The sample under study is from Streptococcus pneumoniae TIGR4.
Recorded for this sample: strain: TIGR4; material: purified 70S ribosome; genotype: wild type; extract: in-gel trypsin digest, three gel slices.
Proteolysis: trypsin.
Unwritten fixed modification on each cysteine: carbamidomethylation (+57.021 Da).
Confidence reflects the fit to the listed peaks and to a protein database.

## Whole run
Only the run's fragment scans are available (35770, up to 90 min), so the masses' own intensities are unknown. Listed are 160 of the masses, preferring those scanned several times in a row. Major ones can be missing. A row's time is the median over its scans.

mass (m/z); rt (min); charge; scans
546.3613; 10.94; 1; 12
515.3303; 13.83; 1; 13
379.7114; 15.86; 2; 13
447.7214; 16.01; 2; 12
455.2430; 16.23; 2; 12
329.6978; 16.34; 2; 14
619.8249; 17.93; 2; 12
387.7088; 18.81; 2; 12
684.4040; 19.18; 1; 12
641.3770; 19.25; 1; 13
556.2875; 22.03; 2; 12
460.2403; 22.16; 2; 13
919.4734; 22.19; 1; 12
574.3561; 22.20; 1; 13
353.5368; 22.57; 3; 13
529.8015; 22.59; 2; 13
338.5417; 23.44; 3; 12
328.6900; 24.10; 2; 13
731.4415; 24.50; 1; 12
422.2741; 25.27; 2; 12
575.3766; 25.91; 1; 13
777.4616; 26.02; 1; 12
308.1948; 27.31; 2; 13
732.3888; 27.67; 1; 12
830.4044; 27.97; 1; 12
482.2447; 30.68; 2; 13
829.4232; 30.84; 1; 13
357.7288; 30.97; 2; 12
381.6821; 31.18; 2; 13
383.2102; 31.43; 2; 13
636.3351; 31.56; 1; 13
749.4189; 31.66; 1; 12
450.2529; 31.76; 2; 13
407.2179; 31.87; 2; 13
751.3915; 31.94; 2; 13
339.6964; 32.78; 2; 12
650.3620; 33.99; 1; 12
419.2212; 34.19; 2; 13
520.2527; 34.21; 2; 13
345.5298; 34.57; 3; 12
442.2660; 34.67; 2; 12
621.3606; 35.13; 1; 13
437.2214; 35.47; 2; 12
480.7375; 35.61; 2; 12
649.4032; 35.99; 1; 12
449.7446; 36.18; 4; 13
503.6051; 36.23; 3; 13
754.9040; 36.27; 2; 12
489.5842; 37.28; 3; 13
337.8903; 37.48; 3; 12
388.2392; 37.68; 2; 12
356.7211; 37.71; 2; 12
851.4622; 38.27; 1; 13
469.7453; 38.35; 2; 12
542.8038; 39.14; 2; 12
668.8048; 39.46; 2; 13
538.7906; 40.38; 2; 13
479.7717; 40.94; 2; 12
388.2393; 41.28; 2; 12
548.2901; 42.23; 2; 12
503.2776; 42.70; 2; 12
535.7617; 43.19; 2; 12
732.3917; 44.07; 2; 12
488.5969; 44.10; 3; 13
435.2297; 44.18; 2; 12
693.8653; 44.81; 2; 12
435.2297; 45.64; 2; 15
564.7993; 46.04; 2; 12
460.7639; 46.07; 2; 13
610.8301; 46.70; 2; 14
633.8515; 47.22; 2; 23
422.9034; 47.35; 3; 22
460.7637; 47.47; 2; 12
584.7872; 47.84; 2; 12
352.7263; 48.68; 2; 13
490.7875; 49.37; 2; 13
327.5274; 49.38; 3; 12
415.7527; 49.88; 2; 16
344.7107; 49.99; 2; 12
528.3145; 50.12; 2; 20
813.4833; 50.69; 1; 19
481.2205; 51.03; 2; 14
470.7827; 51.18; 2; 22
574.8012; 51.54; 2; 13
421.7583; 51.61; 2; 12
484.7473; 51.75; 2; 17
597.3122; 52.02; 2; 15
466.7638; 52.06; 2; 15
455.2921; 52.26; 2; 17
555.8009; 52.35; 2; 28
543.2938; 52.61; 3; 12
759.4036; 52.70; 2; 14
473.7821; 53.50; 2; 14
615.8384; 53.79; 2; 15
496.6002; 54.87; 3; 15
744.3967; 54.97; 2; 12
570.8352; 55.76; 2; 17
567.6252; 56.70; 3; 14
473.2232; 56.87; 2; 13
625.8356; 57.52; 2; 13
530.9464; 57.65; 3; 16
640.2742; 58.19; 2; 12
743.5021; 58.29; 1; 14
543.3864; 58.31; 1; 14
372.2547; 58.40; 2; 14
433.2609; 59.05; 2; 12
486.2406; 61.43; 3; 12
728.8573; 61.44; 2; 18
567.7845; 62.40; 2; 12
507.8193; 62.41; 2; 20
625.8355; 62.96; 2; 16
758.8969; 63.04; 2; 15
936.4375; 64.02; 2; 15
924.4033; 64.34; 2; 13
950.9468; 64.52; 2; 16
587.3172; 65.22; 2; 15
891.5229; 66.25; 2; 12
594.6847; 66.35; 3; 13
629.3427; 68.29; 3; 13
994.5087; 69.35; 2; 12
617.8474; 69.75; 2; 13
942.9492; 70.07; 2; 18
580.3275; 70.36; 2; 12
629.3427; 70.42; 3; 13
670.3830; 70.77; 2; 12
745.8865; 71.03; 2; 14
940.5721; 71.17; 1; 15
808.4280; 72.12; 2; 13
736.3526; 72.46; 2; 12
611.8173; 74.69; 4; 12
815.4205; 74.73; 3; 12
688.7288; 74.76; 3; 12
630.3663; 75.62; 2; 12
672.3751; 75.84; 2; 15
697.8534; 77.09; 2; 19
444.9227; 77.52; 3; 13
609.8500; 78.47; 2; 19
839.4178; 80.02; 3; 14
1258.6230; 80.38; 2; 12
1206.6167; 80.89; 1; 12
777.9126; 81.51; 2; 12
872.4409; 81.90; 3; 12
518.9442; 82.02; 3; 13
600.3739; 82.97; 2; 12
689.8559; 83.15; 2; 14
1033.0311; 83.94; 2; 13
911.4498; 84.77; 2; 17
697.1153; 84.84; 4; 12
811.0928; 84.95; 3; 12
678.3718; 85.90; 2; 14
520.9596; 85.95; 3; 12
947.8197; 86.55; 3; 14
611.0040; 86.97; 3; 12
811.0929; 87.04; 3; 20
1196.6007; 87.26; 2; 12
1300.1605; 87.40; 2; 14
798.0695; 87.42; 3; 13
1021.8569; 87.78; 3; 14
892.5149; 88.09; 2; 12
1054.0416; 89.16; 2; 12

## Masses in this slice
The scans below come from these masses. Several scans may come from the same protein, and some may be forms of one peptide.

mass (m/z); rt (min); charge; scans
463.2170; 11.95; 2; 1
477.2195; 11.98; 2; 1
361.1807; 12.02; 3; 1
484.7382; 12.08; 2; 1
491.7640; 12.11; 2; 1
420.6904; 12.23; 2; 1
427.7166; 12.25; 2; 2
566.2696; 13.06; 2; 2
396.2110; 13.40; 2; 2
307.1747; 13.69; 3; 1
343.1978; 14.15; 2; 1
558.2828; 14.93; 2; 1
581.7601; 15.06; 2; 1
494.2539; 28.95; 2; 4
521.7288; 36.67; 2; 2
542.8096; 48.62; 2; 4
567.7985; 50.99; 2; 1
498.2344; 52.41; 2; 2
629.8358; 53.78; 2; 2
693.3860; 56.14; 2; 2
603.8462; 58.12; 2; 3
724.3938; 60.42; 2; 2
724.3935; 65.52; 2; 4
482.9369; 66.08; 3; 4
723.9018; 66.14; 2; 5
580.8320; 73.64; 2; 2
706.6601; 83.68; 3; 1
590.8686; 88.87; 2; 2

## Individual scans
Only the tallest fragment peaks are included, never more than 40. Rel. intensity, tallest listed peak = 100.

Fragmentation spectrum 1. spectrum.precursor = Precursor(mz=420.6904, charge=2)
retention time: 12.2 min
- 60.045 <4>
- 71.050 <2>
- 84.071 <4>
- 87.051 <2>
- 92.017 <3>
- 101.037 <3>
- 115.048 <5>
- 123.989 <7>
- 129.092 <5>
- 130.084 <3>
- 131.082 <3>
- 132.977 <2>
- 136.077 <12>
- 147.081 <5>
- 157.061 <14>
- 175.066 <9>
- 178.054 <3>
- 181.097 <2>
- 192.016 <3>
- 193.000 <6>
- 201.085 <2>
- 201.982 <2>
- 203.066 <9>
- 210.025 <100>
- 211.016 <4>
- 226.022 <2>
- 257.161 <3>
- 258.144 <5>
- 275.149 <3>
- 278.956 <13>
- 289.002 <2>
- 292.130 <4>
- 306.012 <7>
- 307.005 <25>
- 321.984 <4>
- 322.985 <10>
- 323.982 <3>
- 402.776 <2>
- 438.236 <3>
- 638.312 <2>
Shortlist:
#1 SDAEYQK | 75%
#2 anything else | 25%
Assigned peaks: 60.045 is a1 | 136.077 is imm. Y | 203.066 is b2 | 257.161 is y2-H2O | 258.144 is y2-NH3 | 438.236 is y3 | 638.312 is y5

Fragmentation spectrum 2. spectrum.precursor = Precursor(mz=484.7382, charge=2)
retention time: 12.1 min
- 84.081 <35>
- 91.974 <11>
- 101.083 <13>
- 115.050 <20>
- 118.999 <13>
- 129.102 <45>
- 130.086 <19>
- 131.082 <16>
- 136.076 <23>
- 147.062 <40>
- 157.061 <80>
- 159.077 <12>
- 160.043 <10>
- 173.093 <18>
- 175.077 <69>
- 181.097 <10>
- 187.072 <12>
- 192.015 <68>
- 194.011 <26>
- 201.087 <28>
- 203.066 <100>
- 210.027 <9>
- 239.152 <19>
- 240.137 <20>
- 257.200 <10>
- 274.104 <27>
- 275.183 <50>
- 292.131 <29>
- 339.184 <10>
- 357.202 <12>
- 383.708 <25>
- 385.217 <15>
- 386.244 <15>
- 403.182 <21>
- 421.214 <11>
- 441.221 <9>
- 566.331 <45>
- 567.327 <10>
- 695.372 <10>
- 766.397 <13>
Shortlist:
#1 SDAEYQKK | 99%
Assigned peaks: 84.081 is imm. K-NH3 | 129.102 is y1-H2O | 130.086 is y1-NH3 | 136.076 is imm. Y | 203.066 is b2 | 274.104 is b3 | 339.184 is y5-H2O++ | 383.708 is y6++ | 386.244 is y3-NH3 | 441.221 is y7++ | 566.331 is y4 | 695.372 is y5

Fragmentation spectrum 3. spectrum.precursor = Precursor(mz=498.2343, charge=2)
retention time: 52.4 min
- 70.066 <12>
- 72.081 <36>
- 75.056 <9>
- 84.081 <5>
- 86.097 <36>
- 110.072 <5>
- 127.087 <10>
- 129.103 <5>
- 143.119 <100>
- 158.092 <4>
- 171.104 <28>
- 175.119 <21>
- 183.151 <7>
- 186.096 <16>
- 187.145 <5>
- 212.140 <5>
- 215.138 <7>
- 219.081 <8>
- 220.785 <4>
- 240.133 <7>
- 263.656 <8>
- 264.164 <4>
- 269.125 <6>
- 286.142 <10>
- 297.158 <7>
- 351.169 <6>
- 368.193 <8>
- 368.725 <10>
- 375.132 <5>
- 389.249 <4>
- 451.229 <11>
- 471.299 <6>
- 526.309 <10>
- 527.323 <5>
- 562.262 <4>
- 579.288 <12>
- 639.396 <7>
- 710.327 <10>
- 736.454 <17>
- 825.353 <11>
Shortlist:
#1 GIDMQFER | 99%
Assigned peaks: 86.097 is imm. L/I | 143.119 is a2 | 158.092 is y1-NH3 | 175.119 is y1 | 286.142 is b3 | 375.132 is int DMQ | 451.229 is y3 | 562.262 is y4-NH3 | 579.288 is y4 | 710.327 is y5 | 825.353 is y6

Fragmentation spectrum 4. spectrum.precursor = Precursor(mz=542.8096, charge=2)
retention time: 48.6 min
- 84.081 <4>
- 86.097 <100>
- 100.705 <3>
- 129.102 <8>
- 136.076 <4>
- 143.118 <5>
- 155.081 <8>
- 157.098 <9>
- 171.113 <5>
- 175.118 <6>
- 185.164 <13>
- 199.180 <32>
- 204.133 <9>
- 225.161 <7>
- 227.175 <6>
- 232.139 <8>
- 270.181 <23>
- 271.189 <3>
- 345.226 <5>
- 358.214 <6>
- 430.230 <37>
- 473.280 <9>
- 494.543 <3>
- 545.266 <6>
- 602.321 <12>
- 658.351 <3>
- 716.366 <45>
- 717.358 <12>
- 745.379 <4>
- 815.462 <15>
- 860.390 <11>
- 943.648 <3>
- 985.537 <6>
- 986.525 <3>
Shortlist:
#1 VGLVNEQLGR | 99%
Assigned peaks: 86.097 is imm. L/I | 129.102 is a2 | 143.118 is int GL-CO | 157.098 is b2 | 171.113 is int GL | 175.118 is y1 | 232.139 is y2 | 270.181 is b3 | 345.226 is y3 | 473.280 is y4 | 602.321 is y5 | 716.366 is y6 | 985.537 is y9

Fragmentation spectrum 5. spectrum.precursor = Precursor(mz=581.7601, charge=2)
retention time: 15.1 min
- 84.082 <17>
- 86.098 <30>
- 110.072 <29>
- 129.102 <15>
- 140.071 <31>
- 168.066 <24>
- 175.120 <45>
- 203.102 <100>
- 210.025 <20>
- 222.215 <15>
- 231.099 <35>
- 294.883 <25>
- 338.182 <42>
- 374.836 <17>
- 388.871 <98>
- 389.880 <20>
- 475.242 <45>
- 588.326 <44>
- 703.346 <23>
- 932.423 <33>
Shortlist:
#1 TEDNDIHYR | 99%
Assigned peaks: 86.098 is imm. L/I | 110.072 is imm. H | 175.120 is y1 | 203.102 is a2 | 231.099 is b2 | 338.182 is y2 | 475.242 is y3 | 588.326 is y4 | 703.346 is y5 | 932.423 is y7

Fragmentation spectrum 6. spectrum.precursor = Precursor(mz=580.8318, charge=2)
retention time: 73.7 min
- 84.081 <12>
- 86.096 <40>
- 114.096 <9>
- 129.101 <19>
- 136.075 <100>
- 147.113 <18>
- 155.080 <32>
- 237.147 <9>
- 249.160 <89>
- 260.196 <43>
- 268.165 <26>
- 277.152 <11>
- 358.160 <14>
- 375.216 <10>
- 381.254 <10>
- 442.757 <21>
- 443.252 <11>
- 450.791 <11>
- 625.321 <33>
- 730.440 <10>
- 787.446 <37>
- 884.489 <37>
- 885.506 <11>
Shortlist:
#1 YLPGLIEDLK | 99%
Assigned peaks: 84.081 is imm. K-NH3 | 86.096 is imm. L/I | 129.101 is y1-H2O | 136.075 is imm. Y | 147.113 is y1 | 155.080 is int PG | 249.160 is a2 | 260.196 is y2 | 268.165 is int LPG | 277.152 is b2 | 358.160 is int IED | 375.216 is y3 | 442.757 is y8++ | 625.321 is int PGLIED | 730.440 is y6 | 787.446 is y7

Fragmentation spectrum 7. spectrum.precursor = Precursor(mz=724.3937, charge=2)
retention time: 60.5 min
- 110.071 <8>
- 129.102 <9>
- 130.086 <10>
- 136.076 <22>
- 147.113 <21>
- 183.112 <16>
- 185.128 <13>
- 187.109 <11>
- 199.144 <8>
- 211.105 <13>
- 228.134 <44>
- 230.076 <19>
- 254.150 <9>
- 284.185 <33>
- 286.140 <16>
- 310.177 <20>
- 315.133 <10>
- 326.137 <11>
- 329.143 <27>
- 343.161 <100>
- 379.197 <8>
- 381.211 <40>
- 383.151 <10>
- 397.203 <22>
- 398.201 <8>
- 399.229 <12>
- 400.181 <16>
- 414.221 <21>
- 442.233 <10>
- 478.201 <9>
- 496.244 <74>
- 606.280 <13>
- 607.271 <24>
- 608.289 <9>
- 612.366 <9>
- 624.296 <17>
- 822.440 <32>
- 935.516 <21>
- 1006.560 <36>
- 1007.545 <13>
Shortlist:
#1 LNDVALVVQN(deam)AYK | 98%
Assigned peaks: 129.102 is y1-H2O | 130.086 is y1-NH3 | 136.076 is imm. Y | 147.113 is y1 | 185.128 is int AL | 199.144 is int VV | 211.105 is b2-NH3 | 228.134 is b2 | 230.076 is int ND | 286.140 is int DVA | 310.177 is y2 | 326.137 is b3-NH3 | 329.143 is int NDV | 343.161 is b3 | 381.211 is y3 | 400.181 is int NDVA | 442.233 is b4 | 496.244 is y4 | 607.271 is y5-NH3 | 624.296 is y5 | 822.440 is y7 | 935.516 is y8 | 1006.560 is y9

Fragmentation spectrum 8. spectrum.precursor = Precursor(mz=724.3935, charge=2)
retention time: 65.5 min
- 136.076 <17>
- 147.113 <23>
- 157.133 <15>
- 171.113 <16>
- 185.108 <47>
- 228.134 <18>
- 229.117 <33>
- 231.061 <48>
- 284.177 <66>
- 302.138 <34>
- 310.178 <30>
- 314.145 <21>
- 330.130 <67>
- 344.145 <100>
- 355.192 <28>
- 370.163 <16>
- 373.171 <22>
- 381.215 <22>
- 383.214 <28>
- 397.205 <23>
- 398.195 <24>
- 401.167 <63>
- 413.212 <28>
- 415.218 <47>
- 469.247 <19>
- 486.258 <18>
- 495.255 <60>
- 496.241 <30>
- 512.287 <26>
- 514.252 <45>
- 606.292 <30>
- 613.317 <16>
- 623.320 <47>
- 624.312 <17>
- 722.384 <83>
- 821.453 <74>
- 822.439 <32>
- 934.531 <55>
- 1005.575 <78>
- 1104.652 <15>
Same precursor as scan 7, but 5 min later. A modification may sit on another residue here, which would move the fragments between the two sites. Recurring here: that scan's y1, y2 and y3.
Shortlist:
#1 LN(deam)DVALVVQNAYK | 98%
Assigned peaks: 136.076 is imm. Y | 147.113 is y1 | 171.113 is int VA | 228.134 is int VQ | 229.117 is b2 | 231.061 is int N(deam)D | 310.178 is y2 | 314.145 is int QNA | 330.130 is int N(deam)DV | 344.145 is b3 | 381.215 is y3 | 401.167 is int N(deam)DVA | 413.212 is int VQNA | 486.258 is a5 | 495.255 is y4 | 496.241 is b5-H2O | 514.252 is b5 | 606.292 is y5-NH3 | 623.320 is y5 | 722.384 is y6 | 821.453 is y7 | 934.531 is y8 | 1005.575 is y9 | 1104.652 is y10

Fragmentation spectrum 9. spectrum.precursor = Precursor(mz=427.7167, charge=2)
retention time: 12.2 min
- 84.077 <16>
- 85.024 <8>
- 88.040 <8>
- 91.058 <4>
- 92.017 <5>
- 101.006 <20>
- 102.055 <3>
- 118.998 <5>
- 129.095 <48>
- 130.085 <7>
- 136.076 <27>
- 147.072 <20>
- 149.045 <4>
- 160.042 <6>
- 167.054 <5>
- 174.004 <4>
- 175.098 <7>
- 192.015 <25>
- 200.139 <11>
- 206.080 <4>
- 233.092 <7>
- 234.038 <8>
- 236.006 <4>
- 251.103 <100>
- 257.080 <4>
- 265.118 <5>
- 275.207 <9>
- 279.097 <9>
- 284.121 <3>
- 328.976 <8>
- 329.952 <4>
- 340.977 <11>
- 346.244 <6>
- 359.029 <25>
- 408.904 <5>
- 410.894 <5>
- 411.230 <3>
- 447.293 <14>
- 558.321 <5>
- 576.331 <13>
Shortlist:
#1 DYETAKK | 98%
Assigned peaks: 88.040 is a1 | 102.055 is imm. E | 130.085 is y1-NH3 | 136.076 is imm. Y | 200.139 is int AK | 251.103 is a2 | 275.207 is y2 | 279.097 is b2 | 346.244 is y3 | 447.293 is y4 | 558.321 is y5-H2O | 576.331 is y5

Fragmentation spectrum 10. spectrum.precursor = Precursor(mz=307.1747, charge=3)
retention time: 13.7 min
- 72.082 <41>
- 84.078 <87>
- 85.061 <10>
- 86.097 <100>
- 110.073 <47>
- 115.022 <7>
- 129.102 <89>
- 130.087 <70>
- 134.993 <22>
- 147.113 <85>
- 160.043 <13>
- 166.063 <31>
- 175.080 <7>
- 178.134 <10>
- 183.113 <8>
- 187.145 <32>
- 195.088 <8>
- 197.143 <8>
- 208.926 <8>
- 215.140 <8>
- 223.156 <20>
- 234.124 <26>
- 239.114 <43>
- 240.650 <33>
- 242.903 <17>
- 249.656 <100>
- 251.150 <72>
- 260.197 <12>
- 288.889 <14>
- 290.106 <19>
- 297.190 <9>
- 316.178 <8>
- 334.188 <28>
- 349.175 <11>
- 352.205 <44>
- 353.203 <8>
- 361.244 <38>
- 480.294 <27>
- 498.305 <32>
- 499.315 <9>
Shortlist:
#1 KLTEVDSK | 80%
#2 anything else | 20%
Assigned peaks: 72.082 is imm. V | 86.097 is imm. L/I | 129.102 is y1-H2O | 130.087 is y1-NH3 | 147.113 is y1 | 349.175 is y3

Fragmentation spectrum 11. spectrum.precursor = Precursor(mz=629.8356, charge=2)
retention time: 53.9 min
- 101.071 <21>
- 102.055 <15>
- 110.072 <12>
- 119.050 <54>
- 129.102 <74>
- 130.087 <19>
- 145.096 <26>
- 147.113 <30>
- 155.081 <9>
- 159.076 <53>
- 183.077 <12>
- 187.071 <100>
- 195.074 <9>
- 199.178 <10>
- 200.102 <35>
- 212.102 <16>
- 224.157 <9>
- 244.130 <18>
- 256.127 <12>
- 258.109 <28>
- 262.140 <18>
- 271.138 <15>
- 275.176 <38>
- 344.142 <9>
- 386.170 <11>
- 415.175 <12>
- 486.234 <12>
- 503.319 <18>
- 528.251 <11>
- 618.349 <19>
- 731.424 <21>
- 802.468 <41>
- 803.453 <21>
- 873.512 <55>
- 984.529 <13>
Shortlist:
#1 DAAQAALDDLKK | 99%
Assigned peaks: 101.071 is imm. Q | 129.102 is y1-H2O | 130.087 is y1-NH3 | 147.113 is y1 | 159.076 is a2 | 187.071 is b2 | 200.102 is int AQ | 258.109 is b3 | 386.170 is b4 | 503.319 is y4 | 528.251 is b6 | 618.349 is y5 | 731.424 is y6 | 802.468 is y7 | 873.512 is y8 | 984.529 is y9-NH3

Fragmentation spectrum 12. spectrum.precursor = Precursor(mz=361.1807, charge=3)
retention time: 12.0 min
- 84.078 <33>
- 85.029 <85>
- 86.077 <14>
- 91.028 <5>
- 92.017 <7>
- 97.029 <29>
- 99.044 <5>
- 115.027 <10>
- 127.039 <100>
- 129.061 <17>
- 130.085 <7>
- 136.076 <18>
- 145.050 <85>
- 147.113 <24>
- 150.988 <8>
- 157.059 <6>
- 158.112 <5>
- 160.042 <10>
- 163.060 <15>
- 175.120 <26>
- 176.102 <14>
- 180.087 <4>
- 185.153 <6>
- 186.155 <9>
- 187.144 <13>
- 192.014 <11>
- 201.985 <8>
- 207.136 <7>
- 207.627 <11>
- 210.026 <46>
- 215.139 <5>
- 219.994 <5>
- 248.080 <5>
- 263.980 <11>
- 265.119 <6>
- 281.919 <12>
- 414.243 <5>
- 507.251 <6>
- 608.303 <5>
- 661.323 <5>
Shortlist:
#1 KYEDDQKR | 90%
Assigned peaks: 136.076 is imm. Y | 175.120 is y1 | 207.627 is y3-NH3++ | 414.243 is y3-NH3 | 661.323 is y5

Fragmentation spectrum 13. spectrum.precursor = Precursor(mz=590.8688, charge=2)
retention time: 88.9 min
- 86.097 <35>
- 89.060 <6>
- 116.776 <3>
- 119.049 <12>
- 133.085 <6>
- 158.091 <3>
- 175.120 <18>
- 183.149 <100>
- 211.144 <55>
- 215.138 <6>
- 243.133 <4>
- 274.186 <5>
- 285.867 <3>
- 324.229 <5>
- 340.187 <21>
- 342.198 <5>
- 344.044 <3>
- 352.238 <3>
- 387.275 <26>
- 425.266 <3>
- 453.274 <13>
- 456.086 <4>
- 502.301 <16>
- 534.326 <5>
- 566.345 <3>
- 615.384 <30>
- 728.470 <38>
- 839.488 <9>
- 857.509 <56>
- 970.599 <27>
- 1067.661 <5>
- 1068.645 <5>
Shortlist:
#1 LPIELLDLVR | 99%
Assigned peaks: 86.097 is imm. L/I | 158.091 is y1-NH3 | 175.120 is y1 | 183.149 is a2 | 211.144 is b2 | 215.138 is int IE-CO | 243.133 is int IE | 274.186 is y2 | 324.229 is b3 | 340.187 is int PIE | 387.275 is y3 | 453.274 is b4 | 502.301 is y4 | 534.326 is y9++ | 566.345 is b5 | 615.384 is y5 | 728.470 is y6 | 839.488 is y7-H2O | 857.509 is y7 | 970.599 is y8 | 1067.661 is y9

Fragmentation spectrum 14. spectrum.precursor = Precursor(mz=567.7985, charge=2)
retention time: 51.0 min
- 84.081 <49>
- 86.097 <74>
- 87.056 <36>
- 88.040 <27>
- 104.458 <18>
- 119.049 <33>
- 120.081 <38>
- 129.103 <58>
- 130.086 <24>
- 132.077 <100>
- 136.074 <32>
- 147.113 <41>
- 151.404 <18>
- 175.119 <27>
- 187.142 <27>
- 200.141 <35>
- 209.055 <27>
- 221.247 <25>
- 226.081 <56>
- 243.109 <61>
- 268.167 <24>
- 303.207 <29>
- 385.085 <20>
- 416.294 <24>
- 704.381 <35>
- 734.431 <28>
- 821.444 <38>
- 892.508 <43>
Shortlist:
#1 NQASGFNLGVK | 99%
Assigned peaks: 84.081 is imm. K-NH3 | 86.097 is imm. L/I | 87.056 is a1 | 120.081 is imm. F | 129.103 is y1-H2O | 130.086 is y1-NH3 | 147.113 is y1 | 226.081 is b2-NH3 | 243.109 is b2 | 303.207 is y3 | 416.294 is y4 | 734.431 is y7 | 821.444 is y8 | 892.508 is y9

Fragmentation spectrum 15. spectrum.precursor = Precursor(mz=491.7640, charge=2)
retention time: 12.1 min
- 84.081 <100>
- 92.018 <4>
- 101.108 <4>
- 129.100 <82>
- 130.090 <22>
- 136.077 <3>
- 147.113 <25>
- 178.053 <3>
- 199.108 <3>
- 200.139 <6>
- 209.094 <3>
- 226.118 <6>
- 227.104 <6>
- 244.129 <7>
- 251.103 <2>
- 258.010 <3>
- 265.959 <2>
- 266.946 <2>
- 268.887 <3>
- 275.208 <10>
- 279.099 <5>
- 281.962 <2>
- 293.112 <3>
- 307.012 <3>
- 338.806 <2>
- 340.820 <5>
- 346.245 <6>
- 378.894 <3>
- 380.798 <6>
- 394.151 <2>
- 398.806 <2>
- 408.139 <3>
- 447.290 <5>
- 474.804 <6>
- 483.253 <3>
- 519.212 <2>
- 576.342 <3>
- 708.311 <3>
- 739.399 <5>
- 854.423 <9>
Against scan 9, the neutral mass is about 128.09 Da heavier. Recurring here: scan 9's y2, y3 and y4.
Shortlist:
#1 KDYETAKK | 99%
Assigned peaks: 84.081 is imm. K-NH3 | 101.108 is a1 | 136.077 is imm. Y | 147.113 is y1 | 226.118 is b2-H2O | 227.104 is b2-NH3 | 244.129 is b2 | 275.208 is y2 | 346.245 is y3 | 408.139 is int DYE | 447.290 is y4 | 483.253 is precursor-NH3++ | 519.212 is b4-NH3 | 739.399 is y6 | 854.423 is y7

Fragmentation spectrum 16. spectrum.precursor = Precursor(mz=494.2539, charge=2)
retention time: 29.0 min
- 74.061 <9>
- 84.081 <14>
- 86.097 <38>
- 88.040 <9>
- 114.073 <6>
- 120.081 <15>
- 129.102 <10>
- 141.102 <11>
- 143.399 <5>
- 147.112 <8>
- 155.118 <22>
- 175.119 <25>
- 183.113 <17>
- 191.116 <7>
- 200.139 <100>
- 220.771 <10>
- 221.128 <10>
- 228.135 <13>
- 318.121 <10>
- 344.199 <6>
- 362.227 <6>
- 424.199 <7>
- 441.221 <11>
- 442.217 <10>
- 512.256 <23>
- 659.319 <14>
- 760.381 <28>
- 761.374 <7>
Shortlist:
#1 NITFAHER | 99%
Assigned peaks: 74.061 is imm. T | 86.097 is imm. L/I | 120.081 is imm. F | 175.119 is y1 | 200.139 is a2 | 228.135 is b2 | 424.199 is y3-NH3 | 441.221 is y3 | 512.256 is y4 | 659.319 is y5 | 760.381 is y6

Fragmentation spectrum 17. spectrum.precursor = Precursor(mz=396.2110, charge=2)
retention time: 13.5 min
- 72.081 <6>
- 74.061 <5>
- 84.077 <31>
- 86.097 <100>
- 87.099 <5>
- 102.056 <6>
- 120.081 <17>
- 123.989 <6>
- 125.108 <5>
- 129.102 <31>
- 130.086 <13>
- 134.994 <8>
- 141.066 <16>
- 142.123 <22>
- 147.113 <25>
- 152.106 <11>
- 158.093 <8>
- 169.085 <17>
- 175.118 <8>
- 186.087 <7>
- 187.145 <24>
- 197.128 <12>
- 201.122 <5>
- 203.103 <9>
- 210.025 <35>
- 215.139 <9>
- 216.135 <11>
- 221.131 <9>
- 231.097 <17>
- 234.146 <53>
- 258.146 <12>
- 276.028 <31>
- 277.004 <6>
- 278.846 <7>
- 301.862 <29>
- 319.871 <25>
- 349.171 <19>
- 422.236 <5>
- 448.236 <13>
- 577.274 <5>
Shortlist:
#1 LTEVDSK | 99%
Assigned peaks: 72.081 is imm. V | 74.061 is imm. T | 86.097 is imm. L/I | 87.099 is imm. L/I 13C | 102.056 is imm. E | 129.102 is y1-H2O | 130.086 is y1-NH3 | 147.113 is y1 | 187.145 is a2 | 197.128 is b2-H2O | 203.103 is int TE-CO | 215.139 is b2 | 216.135 is y2-H2O | 231.097 is int TE | 234.146 is y2 | 349.171 is y3 | 448.236 is y4 | 577.274 is y5

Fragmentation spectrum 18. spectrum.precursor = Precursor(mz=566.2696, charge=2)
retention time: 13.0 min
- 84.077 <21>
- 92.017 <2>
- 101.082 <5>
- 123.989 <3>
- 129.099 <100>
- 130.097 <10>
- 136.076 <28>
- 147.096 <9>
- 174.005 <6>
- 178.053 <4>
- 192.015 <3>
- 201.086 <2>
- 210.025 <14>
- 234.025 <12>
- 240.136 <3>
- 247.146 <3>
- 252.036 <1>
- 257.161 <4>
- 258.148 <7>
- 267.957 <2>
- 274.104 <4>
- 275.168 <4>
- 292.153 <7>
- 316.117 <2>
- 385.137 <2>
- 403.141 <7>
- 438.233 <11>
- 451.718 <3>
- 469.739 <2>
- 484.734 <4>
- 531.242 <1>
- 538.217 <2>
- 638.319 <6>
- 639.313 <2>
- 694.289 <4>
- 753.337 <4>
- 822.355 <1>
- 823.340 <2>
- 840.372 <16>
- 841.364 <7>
Shortlist:
#1 YKSDAEYQK | 99%
Assigned peaks: 136.076 is imm. Y | 257.161 is y2-H2O | 258.148 is y2-NH3 | 274.104 is int SDA | 275.168 is y2 | 438.233 is y3 | 484.734 is y8++ | 638.319 is y5 | 753.337 is y6 | 822.355 is y7-H2O | 823.340 is y7-NH3 | 840.372 is y7

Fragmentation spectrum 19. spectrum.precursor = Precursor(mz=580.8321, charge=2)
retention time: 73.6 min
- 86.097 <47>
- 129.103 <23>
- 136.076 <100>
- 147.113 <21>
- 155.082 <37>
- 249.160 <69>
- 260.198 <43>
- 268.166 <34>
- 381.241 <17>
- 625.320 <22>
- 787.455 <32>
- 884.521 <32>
The same precursor as scan 6 and at about the same time. Shared peaks include scan 6's y1, y2 and y7.
Shortlist:
#1 YLPGLIEDLK | 90%
Assigned peaks: 86.097 is imm. L/I | 129.103 is y1-H2O | 136.076 is imm. Y | 147.113 is y1 | 155.082 is int PG | 249.160 is a2 | 260.198 is y2 | 268.166 is int LPG | 625.320 is int PGLIED | 787.455 is y7 | 884.521 is y8

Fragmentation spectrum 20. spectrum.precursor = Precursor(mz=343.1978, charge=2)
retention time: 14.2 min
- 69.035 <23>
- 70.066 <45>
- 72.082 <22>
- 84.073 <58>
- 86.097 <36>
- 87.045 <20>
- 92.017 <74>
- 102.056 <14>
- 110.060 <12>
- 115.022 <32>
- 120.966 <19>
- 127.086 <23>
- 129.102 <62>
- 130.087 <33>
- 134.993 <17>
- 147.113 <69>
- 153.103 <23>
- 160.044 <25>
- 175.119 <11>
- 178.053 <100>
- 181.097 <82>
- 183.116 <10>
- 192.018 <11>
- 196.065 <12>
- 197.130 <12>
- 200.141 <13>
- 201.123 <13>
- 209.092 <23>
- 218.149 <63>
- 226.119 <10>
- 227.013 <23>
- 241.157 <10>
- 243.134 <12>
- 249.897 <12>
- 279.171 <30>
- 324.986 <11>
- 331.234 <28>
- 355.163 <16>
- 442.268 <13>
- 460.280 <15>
Shortlist: not identified

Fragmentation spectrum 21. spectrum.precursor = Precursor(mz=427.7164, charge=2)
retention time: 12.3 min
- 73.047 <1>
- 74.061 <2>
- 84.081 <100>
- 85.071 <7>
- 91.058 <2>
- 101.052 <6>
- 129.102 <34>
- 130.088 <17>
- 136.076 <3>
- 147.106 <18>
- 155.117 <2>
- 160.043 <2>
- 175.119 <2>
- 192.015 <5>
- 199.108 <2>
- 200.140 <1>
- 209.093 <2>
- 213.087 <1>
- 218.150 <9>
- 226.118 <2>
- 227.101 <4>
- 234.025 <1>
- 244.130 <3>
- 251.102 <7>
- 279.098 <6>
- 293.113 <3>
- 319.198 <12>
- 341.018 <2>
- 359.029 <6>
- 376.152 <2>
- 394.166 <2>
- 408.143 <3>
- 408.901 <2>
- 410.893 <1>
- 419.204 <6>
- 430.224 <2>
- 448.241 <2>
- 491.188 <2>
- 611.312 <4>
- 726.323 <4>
Against scan 15, the neutral mass is about 128.10 Da lighter. Shared peaks include scan 15's b2. Shifted by that mass: scan 15's y3 to 218.150 (y2 here), y4 to 319.198 (y3 here).
Shortlist:
#1 KDYETAK | 99%
Assigned peaks: 74.061 is imm. T | 84.081 is imm. K-NH3 | 129.102 is y1-H2O | 130.088 is y1-NH3 | 136.076 is imm. Y | 200.140 is y2-H2O | 218.150 is y2 | 226.118 is b2-H2O | 227.101 is b2-NH3 | 244.130 is b2 | 319.198 is y3 | 408.143 is int DYE | 419.204 is precursor-NH3++ | 448.241 is y4

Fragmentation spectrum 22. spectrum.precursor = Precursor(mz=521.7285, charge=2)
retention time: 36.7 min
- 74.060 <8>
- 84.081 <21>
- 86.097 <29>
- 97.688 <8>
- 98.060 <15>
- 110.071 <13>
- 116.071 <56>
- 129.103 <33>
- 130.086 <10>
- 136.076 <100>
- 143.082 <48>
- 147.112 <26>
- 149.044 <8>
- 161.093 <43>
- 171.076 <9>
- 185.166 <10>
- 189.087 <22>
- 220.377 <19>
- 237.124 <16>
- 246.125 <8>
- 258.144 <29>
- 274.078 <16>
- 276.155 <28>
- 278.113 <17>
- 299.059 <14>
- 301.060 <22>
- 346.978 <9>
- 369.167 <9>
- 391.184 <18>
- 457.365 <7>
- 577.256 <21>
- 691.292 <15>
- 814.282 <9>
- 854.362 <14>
Shortlist:
#1 STYNWDEK | 99%
Assigned peaks: 74.060 is imm. T | 84.081 is imm. K-NH3 | 129.103 is y1-H2O | 130.086 is y1-NH3 | 136.076 is imm. Y | 147.112 is y1 | 161.093 is a2 | 171.076 is b2-H2O | 189.087 is b2 | 258.144 is y2-H2O | 276.155 is y2 | 278.113 is int YN | 391.184 is y3 | 577.256 is y4 | 691.292 is y5 | 854.362 is y6

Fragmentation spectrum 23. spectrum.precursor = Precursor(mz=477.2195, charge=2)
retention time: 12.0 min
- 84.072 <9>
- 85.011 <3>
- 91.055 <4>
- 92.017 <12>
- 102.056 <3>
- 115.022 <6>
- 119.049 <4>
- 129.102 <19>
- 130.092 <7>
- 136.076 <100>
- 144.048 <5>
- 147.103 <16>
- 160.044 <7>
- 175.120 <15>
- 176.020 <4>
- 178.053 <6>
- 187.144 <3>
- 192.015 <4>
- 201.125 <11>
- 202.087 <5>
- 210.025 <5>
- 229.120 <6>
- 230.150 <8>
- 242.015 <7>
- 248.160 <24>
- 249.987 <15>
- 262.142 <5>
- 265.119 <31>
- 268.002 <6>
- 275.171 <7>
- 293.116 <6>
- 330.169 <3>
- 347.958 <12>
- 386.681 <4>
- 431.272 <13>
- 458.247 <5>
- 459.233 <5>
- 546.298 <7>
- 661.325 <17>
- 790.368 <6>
Shortlist:
#1 YEDDQKR | 99%
Assigned peaks: 102.056 is imm. E | 136.076 is imm. Y | 175.120 is y1 | 265.119 is a2 | 293.116 is b2 | 386.681 is y6-H2O++ | 431.272 is y3 | 546.298 is y4 | 661.325 is y5 | 790.368 is y6

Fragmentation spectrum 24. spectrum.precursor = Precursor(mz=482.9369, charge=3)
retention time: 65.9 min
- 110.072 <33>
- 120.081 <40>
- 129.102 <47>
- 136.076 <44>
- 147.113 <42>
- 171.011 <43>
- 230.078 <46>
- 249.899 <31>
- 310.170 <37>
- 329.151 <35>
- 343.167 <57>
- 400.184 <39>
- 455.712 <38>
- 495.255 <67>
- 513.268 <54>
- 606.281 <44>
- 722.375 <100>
Relative to scan 8, this peptide measures about 0.98 Da lighter. The peaks in common include that scan's y1, y2, y4 and y6. Moved by the same mass: that scan's b3 to 343.167, b5 to 513.268.
Shortlist:
#1 LNDVALVVQNAYK | 99%
Assigned peaks: 129.102 is y1-H2O | 136.076 is imm. Y | 147.113 is y1 | 230.078 is int ND | 310.170 is y2 | 343.167 is b3 | 400.184 is int NDVA | 495.255 is y4 | 513.268 is b5 | 606.281 is y5-NH3 | 722.375 is y6

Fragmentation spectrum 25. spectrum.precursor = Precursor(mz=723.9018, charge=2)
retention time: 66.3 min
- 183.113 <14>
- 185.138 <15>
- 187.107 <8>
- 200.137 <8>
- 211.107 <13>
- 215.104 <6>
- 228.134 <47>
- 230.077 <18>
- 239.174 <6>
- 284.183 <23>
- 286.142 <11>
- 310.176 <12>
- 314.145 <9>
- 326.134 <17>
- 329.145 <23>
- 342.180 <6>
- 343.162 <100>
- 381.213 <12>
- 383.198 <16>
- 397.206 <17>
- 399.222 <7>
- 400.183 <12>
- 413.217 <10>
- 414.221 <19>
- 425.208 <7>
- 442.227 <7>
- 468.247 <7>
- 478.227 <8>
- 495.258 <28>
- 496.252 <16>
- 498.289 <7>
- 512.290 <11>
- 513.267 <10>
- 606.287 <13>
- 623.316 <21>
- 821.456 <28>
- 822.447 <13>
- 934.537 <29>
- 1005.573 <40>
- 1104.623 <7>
Same neutral mass as scan 24, at another charge and at about the same time. The peaks in common include that scan's b3, b5, y2 and y4.
Shortlist:
#1 LNDVALVVQNAYK | 99%
Assigned peaks: 187.107 is int DV-CO | 200.137 is a2 | 211.107 is b2-NH3 | 215.104 is int DV | 228.134 is b2 | 230.077 is int ND | 286.142 is int DVA | 310.176 is y2 | 314.145 is int QNA | 326.134 is b3-NH3 | 329.145 is int NDV | 342.180 is int VQN | 343.162 is b3 | 381.213 is y3 | 399.222 is int DVAL | 400.183 is int NDVA | 413.217 is int VQNA | 425.208 is b4-NH3 | 442.227 is b4 | 478.227 is y4-NH3 | 495.258 is y4 | 513.267 is b5 | 606.287 is y5-NH3 | 623.316 is y5 | 821.456 is y7 | 934.537 is y8 | 1005.573 is y9

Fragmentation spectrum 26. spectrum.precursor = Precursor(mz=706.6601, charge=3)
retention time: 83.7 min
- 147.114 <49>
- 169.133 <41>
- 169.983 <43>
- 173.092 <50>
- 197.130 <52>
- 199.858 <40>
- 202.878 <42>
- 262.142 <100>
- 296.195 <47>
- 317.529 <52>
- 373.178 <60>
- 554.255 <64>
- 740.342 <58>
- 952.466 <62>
Shortlist:
#1 ASDYTGFFYLGDLIEYDK at M+1 | 60%
#2 anything else | 40%
Assigned peaks: 147.114 is y1 | 262.142 is y2 | 554.255 is y4 | 952.466 is y8

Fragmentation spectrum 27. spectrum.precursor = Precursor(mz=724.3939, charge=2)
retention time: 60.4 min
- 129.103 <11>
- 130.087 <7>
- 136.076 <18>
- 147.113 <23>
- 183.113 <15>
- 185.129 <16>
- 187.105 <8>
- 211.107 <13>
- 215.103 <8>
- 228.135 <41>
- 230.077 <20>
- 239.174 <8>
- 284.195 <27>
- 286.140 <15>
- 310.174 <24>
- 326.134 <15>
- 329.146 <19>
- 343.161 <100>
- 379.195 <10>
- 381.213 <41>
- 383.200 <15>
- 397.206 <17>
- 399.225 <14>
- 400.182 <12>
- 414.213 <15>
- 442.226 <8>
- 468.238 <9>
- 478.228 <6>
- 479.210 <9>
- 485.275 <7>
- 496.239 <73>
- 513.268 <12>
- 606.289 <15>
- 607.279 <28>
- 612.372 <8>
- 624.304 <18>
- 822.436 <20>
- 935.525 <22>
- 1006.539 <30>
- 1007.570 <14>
The same precursor as scan 7 and at about the same time. Recurring here: that scan's b4, y1, y2, y3, y4, y5, y7 and y8.
Shortlist:
#1 LNDVALVVQN(deam)AYK | 98%
Assigned peaks: 129.103 is y1-H2O | 130.087 is y1-NH3 | 136.076 is imm. Y | 147.113 is y1 | 185.129 is int AL | 211.107 is b2-NH3 | 215.103 is int DV | 228.135 is b2 | 230.077 is int ND | 284.195 is int VAL | 286.140 is int DVA | 310.174 is y2 | 326.134 is b3-NH3 | 329.146 is int NDV | 343.161 is b3 | 381.213 is y3 | 399.225 is int DVAL | 400.182 is int NDVA | 442.226 is b4 | 478.228 is y4-H2O | 479.210 is y4-NH3 | 485.275 is a5 | 496.239 is y4 | 513.268 is b5 | 607.279 is y5-NH3 | 624.304 is y5 | 822.436 is y7 | 935.525 is y8

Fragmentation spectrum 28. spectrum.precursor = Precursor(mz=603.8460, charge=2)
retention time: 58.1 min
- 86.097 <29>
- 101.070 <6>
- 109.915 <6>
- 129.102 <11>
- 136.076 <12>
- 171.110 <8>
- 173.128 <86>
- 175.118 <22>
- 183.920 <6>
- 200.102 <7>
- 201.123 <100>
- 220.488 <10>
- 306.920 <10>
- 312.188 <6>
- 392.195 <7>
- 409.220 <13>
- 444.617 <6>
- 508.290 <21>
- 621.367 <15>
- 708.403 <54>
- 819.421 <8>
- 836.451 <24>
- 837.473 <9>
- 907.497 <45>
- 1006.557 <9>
Shortlist:
#1 SLVAQSIVYAR | 99%
Assigned peaks: 86.097 is imm. L/I | 101.070 is imm. Q | 136.076 is imm. Y | 171.110 is int VA | 173.128 is a2 | 175.118 is y1 | 200.102 is int AQ | 201.123 is b2 | 392.195 is y3-NH3 | 409.220 is y3 | 508.290 is y4 | 621.367 is y5 | 708.403 is y6 | 819.421 is y7-NH3 | 836.451 is y7 | 907.497 is y8 | 1006.557 is y9

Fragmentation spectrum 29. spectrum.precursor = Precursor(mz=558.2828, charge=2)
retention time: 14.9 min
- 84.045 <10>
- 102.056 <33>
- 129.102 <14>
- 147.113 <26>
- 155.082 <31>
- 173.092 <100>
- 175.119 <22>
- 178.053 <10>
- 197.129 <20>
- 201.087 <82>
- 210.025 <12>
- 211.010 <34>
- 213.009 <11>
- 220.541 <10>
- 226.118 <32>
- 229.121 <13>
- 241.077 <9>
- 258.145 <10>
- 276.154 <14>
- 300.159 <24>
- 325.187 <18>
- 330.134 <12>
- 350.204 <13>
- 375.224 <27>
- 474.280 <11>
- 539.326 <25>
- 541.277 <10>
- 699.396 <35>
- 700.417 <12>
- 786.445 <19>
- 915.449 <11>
Shortlist:
#1 AEESPQVVEK | 99%
Assigned peaks: 84.045 is imm. E-H2O | 102.056 is imm. E | 129.102 is y1-H2O | 147.113 is y1 | 173.092 is a2 | 201.087 is b2 | 226.118 is int PQ | 258.145 is y2-H2O | 276.154 is y2 | 325.187 is int PQV | 330.134 is b3 | 350.204 is y6++ | 375.224 is y3 | 699.396 is y6 | 786.445 is y7

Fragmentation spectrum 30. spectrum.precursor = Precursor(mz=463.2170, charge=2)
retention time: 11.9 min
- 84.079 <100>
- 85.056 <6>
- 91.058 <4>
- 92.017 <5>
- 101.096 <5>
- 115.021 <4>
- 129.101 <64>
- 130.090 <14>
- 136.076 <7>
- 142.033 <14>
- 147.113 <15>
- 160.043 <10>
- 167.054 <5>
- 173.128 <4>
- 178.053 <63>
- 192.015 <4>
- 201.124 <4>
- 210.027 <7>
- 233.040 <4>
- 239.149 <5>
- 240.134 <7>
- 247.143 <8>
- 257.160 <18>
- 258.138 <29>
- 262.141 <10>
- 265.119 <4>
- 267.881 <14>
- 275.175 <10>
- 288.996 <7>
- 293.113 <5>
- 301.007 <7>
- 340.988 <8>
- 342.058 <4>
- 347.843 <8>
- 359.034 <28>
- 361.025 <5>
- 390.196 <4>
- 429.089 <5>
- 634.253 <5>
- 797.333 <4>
Shortlist:
#1 KYEDDQK | 55%
#2 KYDEDQK | 35%
Assigned peaks under the best match: 84.079 is imm. K-NH3 | 129.101 is y1-H2O | 136.076 is imm. Y | 147.113 is y1 | 257.160 is y2-H2O | 275.175 is y2 | 390.196 is y3 | 797.333 is y6

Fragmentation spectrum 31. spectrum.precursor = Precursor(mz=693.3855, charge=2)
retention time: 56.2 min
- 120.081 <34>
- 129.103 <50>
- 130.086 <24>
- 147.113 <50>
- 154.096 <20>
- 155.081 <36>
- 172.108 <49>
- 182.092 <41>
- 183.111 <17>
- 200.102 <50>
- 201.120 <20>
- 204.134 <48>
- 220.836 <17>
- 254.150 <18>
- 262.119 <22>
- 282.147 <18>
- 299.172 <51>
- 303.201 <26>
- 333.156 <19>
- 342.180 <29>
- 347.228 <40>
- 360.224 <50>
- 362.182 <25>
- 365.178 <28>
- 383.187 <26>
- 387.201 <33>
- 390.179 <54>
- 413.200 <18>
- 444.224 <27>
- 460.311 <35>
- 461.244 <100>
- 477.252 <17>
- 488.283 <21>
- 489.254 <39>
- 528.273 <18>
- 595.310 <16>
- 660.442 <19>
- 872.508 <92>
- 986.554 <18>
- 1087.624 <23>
Shortlist:
#1 QAVTNPDTVISIK | 99%
Assigned peaks: 129.103 is y1-H2O | 130.086 is y1-NH3 | 147.113 is y1 | 172.108 is a2 | 182.092 is b2-H2O | 200.102 is b2 | 282.147 is b3-NH3 | 299.172 is b3 | 347.228 is y3 | 383.187 is b4-NH3 | 413.200 is int PDTV | 460.311 is y4 | 872.508 is y8 | 986.554 is y9

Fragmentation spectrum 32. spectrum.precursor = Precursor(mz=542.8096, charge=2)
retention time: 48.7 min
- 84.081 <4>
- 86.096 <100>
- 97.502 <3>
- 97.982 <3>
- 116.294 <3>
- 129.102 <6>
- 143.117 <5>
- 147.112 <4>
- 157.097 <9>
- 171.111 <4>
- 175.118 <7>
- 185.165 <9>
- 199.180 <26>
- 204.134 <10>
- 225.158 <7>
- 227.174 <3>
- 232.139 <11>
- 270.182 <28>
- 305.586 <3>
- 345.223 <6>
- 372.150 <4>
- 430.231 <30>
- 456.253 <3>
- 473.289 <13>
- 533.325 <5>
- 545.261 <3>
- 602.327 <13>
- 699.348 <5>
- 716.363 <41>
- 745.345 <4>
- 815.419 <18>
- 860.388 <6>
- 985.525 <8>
Same precursor as scan 4 and at about the same time. Recurring here: that scan's b3, y1, y2, y3, y4, y5, y6 and y9.
Shortlist:
#1 VGLVNEQLGR | 99%
Assigned peaks: 86.096 is imm. L/I | 129.102 is a2 | 143.117 is int GL-CO | 157.097 is b2 | 171.111 is int GL | 175.118 is y1 | 232.139 is y2 | 270.182 is b3 | 345.223 is y3 | 372.150 is int NEQ | 456.253 is y4-NH3 | 473.289 is y4 | 602.327 is y5 | 699.348 is y6-NH3 | 716.363 is y6 | 985.525 is y9

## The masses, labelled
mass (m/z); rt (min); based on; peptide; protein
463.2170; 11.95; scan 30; KYEDDQK (uncertain); pspA, if the peptide is right
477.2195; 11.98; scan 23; YEDDQKR; pspA
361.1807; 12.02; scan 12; KYEDDQKR; pspA
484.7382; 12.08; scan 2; SDAEYQKK; pspA
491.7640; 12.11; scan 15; KDYETAKK; pspA
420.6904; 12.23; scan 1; SDAEYQK (uncertain); pspA, if the peptide is right
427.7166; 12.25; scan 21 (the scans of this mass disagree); KDYETAK; pspA
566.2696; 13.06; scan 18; YKSDAEYQK; pspA
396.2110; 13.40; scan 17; LTEVDSK; pspA
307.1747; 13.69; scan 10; KLTEVDSK (uncertain); pspA, if the peptide is right
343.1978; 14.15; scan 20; unassigned; -
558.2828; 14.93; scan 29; AEESPQVVEK; pspA
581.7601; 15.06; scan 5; TEDNDIHYR; Glycosyltransferase (A0AAW9W5L0)
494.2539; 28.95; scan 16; NITFAHER; pstB2
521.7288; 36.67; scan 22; STYNWDEK; pstB2
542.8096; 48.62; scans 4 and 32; VGLVNEQLGR; Glycosyltransferase (A0AAW9W5L0)
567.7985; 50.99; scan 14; NQASGFNLGVK; Glycosyltransferase (A0AAW9W5L0)
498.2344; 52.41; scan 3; GIDMQFER; pstB2
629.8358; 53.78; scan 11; DAAQAALDDLKK; dnaK
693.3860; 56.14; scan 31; QAVTNPDTVISIK; dnaK
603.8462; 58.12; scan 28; SLVAQSIVYAR; comD
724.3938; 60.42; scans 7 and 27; LNDVALVVQN(deam)AYK; pspA
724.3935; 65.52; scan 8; LN(deam)DVALVVQNAYK; pspA
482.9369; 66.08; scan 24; LNDVALVVQNAYK; pspA
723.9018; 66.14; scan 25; LNDVALVVQNAYK; pspA
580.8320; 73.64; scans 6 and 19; YLPGLIEDLK; Glycosyltransferase (A0AAW9W5L0)
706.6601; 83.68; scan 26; ASDYTGFFYLGDLIEYDK at M+1 (uncertain); pstB2, if the peptide is right
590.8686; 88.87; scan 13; LPIELLDLVR; comD

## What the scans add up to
- Scans 2, 7, 8, 9, 12, 15, 17, 18, 21, 23, 24, 25, 27 and 29: 10 peptides of Pneumococcal surface protein A (pspA, A0A0H2UMZ8). These scans cover residues 31-40, 59-66, 74-81, 96-108 and 120-136 of its 744 residues. Scans 1, 10 and 30 may belong here too.
- Scans 3, 16 and 22: 3 peptides of Phosphate import ATP-binding protein PstB 2 (pstB2, Q97Q34). These scans cover residues 2-9, 38-45 and 120-127 of its 267 residues. Scan 26 may belong here too.
- Scans 4, 5, 6, 14, 19 and 32: 4 peptides of Glycosyltransferase (GM535_07385, A0AAW9W5L0). These scans cover residues 53-62, 110-120 and 213-231 of its 386 residues.
- Scans 11 and 31: 2 peptides of Chaperone protein DnaK (dnaK, P95829). These scans cover residues 56-68 and 533-544 of its 607 residues.
- Scans 13 and 28: 2 peptides of Sensor histidine kinase ComD (comD, A0A0H2US84). These scans cover residues 304-314 and 331-340 of its 441 residues.